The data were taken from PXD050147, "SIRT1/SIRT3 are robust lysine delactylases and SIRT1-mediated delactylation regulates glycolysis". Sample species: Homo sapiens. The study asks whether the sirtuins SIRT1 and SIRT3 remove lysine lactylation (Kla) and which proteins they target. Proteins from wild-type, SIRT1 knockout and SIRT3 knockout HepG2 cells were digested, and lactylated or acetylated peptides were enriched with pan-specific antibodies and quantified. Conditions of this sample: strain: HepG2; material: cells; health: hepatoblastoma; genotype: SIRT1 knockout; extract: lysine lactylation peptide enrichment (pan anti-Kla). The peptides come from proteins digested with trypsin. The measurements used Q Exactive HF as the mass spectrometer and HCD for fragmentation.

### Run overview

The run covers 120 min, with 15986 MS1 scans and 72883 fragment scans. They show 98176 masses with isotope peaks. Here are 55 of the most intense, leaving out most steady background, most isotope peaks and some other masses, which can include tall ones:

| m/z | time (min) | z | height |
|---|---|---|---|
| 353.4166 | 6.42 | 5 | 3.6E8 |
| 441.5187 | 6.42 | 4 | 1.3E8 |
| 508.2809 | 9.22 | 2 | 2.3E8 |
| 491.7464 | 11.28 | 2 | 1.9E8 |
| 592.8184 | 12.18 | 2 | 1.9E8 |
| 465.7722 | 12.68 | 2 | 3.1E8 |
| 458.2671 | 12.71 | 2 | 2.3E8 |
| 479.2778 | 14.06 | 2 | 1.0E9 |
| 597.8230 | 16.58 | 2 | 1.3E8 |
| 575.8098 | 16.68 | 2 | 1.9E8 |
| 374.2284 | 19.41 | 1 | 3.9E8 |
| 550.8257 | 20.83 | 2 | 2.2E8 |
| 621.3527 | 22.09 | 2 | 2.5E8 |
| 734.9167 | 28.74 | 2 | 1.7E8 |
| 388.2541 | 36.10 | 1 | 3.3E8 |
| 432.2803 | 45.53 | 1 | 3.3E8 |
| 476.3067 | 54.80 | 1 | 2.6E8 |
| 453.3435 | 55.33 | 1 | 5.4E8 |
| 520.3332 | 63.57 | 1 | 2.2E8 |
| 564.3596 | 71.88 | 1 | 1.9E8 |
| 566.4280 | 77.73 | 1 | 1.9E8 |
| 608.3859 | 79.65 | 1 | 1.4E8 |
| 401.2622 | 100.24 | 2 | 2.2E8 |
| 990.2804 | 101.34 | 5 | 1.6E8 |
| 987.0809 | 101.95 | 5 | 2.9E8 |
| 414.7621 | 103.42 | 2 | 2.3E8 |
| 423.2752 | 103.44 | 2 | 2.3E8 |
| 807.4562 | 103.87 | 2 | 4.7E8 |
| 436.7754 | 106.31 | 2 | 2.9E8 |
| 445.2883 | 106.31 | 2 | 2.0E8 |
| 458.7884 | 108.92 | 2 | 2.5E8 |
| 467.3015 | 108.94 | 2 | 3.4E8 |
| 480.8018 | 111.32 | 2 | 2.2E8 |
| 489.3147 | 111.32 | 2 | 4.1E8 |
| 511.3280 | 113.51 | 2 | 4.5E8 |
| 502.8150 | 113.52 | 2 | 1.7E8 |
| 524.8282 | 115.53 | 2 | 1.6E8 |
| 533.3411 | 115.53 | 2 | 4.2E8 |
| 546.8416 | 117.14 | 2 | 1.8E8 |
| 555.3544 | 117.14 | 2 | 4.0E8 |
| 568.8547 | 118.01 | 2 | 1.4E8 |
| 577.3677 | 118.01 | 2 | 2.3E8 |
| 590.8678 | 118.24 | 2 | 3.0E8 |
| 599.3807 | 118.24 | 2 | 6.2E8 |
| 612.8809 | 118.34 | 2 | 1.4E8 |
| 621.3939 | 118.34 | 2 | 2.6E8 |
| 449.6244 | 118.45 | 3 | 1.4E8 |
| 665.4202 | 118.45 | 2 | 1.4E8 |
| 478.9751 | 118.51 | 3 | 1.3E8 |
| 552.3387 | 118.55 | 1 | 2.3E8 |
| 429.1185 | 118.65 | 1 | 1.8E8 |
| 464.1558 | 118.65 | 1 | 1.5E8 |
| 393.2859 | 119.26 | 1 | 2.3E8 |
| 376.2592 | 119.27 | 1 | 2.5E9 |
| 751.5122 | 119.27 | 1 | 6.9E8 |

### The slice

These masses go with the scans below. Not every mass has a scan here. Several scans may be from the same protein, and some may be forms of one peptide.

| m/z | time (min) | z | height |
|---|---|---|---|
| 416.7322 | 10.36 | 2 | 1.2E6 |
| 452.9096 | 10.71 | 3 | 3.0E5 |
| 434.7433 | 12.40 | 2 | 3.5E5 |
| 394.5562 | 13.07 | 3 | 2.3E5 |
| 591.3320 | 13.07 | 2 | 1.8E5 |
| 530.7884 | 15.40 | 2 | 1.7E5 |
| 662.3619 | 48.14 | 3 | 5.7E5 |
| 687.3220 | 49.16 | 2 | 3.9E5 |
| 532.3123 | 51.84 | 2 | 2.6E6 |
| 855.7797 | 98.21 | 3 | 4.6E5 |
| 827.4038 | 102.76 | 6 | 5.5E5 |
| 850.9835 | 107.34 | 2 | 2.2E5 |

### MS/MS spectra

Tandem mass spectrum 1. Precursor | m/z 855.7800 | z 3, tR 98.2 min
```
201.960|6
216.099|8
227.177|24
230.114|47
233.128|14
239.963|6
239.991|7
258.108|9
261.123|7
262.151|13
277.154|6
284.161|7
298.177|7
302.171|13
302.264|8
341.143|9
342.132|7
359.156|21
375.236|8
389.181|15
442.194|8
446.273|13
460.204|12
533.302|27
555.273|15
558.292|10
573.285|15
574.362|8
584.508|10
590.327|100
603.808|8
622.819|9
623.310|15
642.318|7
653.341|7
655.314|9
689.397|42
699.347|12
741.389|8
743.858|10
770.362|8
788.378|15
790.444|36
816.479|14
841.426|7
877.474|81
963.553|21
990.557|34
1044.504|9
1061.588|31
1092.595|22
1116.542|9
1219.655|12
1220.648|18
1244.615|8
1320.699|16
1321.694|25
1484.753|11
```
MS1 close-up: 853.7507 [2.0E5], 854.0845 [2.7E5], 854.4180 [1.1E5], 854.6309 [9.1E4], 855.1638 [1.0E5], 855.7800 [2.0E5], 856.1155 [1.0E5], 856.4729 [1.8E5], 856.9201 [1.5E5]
Peptide: TQETLSQAGQK[+72.0211]TSAALSTVGSAISR with an M+1 precursor - 0.90
Source protein: Tumor protein D54 (TPD52L2, O43399)
What each peak is: 216.099 (int(SQ)) | 230.114 (b2) | 258.108 (int(QE)) | 262.151 (y2) | 284.161 (int(K[+72.0211]T-H2O)) | 302.171 (int(K[+72.0211]T)) | 341.143 (b3-H2O) | 342.132 (b3-NH3) | 359.156 (b3) | 375.236 (y3) | 442.194 (b4-H2O) | 446.273 (y4) | 460.204 (b4) | 533.302 (y5) | 555.273 (b5-H2O) | 573.285 (b5) | 590.327 (y6) | 622.819 (b11²⁺) | 642.318 (b6-H2O) | 689.397 (y7) | 743.858 (b14-NH3²⁺) | 770.362 (b7-H2O) | 788.378 (b7) | 790.444 (y8) | 877.474 (y9) | 990.557 (y10) | 1044.504 (b10) | 1061.588 (y11) | 1219.655 (y13) | 1220.648 (y13 iso1) | 1244.615 (b11) | 1320.699 (y14) | 1321.694 (y14 iso1)

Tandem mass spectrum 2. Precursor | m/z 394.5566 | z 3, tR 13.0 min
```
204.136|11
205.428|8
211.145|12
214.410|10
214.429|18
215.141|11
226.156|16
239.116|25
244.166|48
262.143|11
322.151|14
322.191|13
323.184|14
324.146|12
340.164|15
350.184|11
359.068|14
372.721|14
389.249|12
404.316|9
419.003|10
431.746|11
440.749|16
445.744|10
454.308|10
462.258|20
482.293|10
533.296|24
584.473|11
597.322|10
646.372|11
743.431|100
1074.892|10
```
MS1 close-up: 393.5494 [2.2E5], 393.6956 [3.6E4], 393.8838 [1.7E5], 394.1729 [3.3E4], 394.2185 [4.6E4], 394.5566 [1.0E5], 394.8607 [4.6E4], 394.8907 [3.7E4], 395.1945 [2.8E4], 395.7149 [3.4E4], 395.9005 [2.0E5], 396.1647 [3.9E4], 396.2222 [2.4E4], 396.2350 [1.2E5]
Peptide: VTTHPLAK[+72.0211]DK - 0.90
Source protein: Parkinson disease protein 7 (PARK7, Q99497)
What each peak is: 262.143 (y2) | 322.151 (int(TTH-H2O)) | 340.164 (int(TTH)) | 431.746 (y7-H2O²⁺) | 440.749 (y7²⁺) | 462.258 (y3) | 533.296 (y4) | 597.322 (int(PLAK[+72.0211]D)) | 646.372 (y5) | 743.431 (y6)

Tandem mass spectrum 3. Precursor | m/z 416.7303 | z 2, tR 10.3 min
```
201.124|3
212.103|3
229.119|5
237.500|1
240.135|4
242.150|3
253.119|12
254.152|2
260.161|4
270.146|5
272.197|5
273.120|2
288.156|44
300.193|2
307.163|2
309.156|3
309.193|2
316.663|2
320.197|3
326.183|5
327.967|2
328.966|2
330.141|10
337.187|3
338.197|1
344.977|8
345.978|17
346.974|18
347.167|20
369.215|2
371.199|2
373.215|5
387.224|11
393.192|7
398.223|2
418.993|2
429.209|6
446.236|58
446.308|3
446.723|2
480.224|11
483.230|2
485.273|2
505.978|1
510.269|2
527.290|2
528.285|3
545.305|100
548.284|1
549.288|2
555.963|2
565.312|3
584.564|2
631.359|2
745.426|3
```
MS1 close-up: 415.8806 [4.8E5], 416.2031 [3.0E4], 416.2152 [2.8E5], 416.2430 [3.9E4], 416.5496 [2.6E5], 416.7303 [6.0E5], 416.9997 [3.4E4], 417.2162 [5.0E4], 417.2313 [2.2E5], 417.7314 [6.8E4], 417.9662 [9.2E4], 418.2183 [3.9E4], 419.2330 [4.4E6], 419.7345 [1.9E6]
Peptide: SK[+72.0211]VVGDR - 0.75
Source protein: Tumor protein D54 (TPD52L2, O43399), if the peptide is right
What each peak is: 260.161 (a2) | 270.146 (b2-H2O) | 272.197 (int(K[+72.0211]V-CO)) | 273.120 (y2-NH3) | 288.156 (b2) | 300.193 (int(K[+72.0211]V)) | 330.141 (y3-NH3) | 347.167 (y3) | 369.215 (b3-H2O) | 373.215 (y6²⁺) | 387.224 (b3) | 429.209 (y4-NH3) | 446.236 (y4) | 527.290 (y5-H2O) | 545.305 (y5) | 745.426 (y6)

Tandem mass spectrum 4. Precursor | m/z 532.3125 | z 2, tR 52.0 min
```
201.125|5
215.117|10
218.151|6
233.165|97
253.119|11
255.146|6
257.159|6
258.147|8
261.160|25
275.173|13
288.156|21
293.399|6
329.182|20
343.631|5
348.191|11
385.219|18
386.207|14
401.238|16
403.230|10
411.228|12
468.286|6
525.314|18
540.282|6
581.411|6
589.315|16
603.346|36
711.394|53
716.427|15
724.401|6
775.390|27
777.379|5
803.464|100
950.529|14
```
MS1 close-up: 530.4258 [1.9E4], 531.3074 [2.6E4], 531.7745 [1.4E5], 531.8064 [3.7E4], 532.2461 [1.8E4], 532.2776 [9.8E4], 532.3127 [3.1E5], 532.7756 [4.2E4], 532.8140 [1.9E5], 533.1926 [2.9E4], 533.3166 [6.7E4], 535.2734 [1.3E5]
Peptide: LFSLK[+72.0211]QQK - 0.75
Source protein: NEDD8-conjugating enzyme Ubc12 (UBE2M, P61081), if the peptide is right
What each peak is: 201.125 (int(SL)) | 233.165 (a2) | 257.159 (y2-H2O) | 258.147 (y2-NH3) | 261.160 (b2) | 275.173 (y2) | 329.182 (int(K[+72.0211]Q)) | 348.191 (b3) | 385.219 (y3-H2O) | 386.207 (y3-NH3) | 401.238 (int(SLK[+72.0211])) | 403.230 (y3) | 603.346 (y4) | 716.427 (y5) | 803.464 (y6) | 950.529 (y7)

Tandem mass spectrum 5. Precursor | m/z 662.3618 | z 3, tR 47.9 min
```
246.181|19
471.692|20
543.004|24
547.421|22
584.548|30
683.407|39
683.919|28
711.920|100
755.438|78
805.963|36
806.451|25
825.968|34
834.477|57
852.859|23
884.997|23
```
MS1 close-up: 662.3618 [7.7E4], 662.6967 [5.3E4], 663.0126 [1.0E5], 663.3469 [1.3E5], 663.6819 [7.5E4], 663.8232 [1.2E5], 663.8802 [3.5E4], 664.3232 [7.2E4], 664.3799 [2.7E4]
Peptide: ESTGTSGPLQRPQLSK[+72.0211]VK - 0.30
Source protein: Non-homologous end-joining factor 1 (NHEJ1, Q9H9Q4), if the peptide is right
What each peak is: 246.181 (y2) | 683.407 (y11²⁺) | 711.920 (y12²⁺) | 755.438 (y13²⁺) | 805.963 (y14²⁺) | 825.968 (y15-NH3²⁺) | 834.477 (y15²⁺) | 884.997 (y16²⁺)

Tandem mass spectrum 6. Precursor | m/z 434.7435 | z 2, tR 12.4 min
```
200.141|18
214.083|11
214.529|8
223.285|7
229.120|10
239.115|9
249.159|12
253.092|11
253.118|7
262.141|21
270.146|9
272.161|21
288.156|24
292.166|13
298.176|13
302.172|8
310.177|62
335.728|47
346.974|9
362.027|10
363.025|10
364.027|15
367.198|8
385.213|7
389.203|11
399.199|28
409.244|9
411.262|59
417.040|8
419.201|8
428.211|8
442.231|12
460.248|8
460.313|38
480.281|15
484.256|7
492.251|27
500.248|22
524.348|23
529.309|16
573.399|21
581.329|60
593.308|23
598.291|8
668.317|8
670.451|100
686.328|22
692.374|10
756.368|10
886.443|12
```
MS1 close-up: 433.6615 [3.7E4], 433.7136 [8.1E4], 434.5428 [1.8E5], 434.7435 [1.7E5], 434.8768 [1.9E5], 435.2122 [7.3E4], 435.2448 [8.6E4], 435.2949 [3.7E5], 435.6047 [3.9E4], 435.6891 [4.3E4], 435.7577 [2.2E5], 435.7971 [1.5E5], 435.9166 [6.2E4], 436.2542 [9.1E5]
Peptide: SK[+72.0211]TAVYK - 0.90
Source protein: Caveolae-associated protein 1 (CAVIN1, Q6NZI2)
What each peak is: 270.146 (b2-H2O) | 272.161 (int(TAV)) | 288.156 (b2) | 292.166 (y2-H2O) | 310.177 (y2) | 389.203 (b3) | 409.244 (y3) | 442.231 (b4-H2O) | 480.281 (y4) | 581.329 (y5)

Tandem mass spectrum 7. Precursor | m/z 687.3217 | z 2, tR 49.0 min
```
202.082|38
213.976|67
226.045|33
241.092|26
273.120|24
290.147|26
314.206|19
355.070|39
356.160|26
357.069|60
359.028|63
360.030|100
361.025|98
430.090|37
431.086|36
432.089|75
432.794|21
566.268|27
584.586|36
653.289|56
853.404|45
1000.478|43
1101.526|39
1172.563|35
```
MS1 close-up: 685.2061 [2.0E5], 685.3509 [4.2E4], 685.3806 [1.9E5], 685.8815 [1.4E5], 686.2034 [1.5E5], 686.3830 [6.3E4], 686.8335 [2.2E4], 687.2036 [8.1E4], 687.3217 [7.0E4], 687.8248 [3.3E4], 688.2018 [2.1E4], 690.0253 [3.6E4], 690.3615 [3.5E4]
Peptide: NSATFK[+72.0211]SFEDR - 0.75
Source protein: Tumor protein D54 (TPD52L2, O43399), if the peptide is right
What each peak is: 202.082 (b2) | 273.120 (b3) | 290.147 (y2) | 356.160 (b4-H2O) | 653.289 (y5) | 853.404 (y6) | 1000.478 (y7) | 1101.526 (y8) | 1172.563 (y9)

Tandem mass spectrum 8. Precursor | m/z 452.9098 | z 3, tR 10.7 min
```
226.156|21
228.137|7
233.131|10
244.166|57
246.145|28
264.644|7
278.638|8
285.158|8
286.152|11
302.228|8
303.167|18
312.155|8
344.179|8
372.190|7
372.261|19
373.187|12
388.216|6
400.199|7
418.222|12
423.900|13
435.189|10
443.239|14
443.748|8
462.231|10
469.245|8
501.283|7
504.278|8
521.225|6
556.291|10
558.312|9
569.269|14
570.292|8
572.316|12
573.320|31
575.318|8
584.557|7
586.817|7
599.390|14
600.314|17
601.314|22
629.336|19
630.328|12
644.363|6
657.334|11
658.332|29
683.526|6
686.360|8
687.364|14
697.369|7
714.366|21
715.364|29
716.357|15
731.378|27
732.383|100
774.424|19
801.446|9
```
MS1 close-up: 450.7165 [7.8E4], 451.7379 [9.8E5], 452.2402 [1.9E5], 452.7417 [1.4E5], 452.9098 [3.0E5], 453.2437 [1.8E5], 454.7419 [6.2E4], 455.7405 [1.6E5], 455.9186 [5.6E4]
Peptide: SPGNK[+72.0211]SDNIKPK - 0.90
Source protein: Survival motor neuron protein (SMN1, Q16637)
What each peak is: 226.156 (y2-H2O) | 244.166 (y2) | 278.638 (b5²⁺) | 372.261 (y3) | 423.900 (y11³⁺) | 501.283 (y8²⁺) | 558.312 (y9²⁺) | 586.817 (y10²⁺) | 599.390 (y5) | 801.446 (y7)

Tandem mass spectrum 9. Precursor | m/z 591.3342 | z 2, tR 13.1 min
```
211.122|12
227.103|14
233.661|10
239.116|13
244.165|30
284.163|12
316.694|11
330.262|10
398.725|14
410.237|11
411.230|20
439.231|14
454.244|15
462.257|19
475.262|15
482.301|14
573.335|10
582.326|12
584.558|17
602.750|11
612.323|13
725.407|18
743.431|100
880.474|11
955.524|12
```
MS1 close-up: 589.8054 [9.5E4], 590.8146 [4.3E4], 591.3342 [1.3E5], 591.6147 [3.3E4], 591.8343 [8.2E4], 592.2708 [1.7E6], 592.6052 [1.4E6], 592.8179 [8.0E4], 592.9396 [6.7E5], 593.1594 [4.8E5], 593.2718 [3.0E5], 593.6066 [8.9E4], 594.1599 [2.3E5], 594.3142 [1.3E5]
Peptide: VTTHPLAK[+72.0211]DK - 0.35
Source protein: Parkinson disease protein 7 (PARK7, Q99497), if the peptide is right
What each peak is: 239.116 (int(TH)) | 284.163 (b3-H2O) | 439.231 (b4) | 462.257 (y3) | 482.301 (int(PLAK[+72.0211])) | 582.326 (parent-H2O²⁺) | 725.407 (y6-H2O) | 743.431 (y6) | 880.474 (y7)

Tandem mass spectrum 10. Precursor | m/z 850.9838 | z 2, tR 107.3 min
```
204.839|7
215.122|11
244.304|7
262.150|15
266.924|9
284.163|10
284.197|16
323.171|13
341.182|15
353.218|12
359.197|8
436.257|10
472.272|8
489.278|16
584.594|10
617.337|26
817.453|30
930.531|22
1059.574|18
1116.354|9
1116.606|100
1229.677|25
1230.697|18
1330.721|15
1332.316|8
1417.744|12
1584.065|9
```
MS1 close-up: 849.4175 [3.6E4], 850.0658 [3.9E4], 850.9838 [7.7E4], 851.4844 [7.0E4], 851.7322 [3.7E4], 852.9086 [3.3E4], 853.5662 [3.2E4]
Peptide: LGLSTLGELK[+72.0211]QNLSR - 0.75
Source protein: Tumor protein D54 (TPD52L2, O43399), if the peptide is right
What each peak is: 262.150 (y2) | 284.197 (b3) | 353.218 (b4-H2O) | 472.272 (b5) | 489.278 (y4) | 617.337 (y5) | 817.453 (y6) | 930.531 (y7) | 1059.574 (y8) | 1116.606 (y9) | 1229.677 (y10) | 1330.721 (y11) | 1417.744 (y12)

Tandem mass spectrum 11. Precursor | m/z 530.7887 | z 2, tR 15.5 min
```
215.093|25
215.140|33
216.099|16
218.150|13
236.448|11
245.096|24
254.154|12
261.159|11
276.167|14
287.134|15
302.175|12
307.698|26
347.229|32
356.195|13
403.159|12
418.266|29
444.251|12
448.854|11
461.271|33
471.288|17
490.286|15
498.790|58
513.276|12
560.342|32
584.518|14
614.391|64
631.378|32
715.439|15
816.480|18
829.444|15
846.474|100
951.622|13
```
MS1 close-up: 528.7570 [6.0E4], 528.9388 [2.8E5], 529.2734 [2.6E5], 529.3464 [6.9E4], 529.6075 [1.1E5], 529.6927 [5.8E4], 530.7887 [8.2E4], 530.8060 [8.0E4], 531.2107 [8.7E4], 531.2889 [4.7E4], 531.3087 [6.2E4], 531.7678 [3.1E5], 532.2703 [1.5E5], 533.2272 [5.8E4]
Peptide: M[+15.9949]PTTPVK[+72.0211]AK - 0.90
Source protein: TBC1 domain family member 22A (TBC1D22A, Q8WUA7)
What each peak is: 218.150 (y2) | 245.096 (b2) | 307.698 (y5²⁺) | 418.266 (y3) | 498.790 (parent-CH4SO²⁺) | 614.391 (y5) | 715.439 (y6) | 816.480 (y7)

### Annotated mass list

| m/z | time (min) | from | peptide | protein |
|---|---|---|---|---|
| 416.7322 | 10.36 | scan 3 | SK[+72.0211]VVGDR (uncertain) | TPD52L2, if the peptide is right |
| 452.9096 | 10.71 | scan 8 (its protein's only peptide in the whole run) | SPGNK[+72.0211]SDNIKPK | SMN1 (rests on one peptide) |
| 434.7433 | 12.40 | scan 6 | SK[+72.0211]TAVYK | CAVIN1 |
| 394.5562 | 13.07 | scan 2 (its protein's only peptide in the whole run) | VTTHPLAK[+72.0211]DK | PARK7 (rests on one peptide) |
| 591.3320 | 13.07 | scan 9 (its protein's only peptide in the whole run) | VTTHPLAK[+72.0211]DK (only a guess) | PARK7, if the peptide is right (rests on one peptide) |
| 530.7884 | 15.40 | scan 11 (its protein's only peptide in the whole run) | M[+15.9949]PTTPVK[+72.0211]AK | TBC1D22A (rests on one peptide) |
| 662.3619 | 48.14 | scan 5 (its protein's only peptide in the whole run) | ESTGTSGPLQRPQLSK[+72.0211]VK (only a guess) | NHEJ1, if the peptide is right (rests on one peptide) |
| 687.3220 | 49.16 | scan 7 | NSATFK[+72.0211]SFEDR (uncertain) | TPD52L2, if the peptide is right |
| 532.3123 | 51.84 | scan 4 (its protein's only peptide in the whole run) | LFSLK[+72.0211]QQK (uncertain) | UBE2M, if the peptide is right (rests on one peptide) |
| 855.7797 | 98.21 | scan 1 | TQETLSQAGQK[+72.0211]TSAALSTVGSAISR with an M+1 precursor | TPD52L2 |
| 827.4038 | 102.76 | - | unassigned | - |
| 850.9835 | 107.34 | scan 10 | LGLSTLGELK[+72.0211]QNLSR (uncertain) | TPD52L2, if the peptide is right |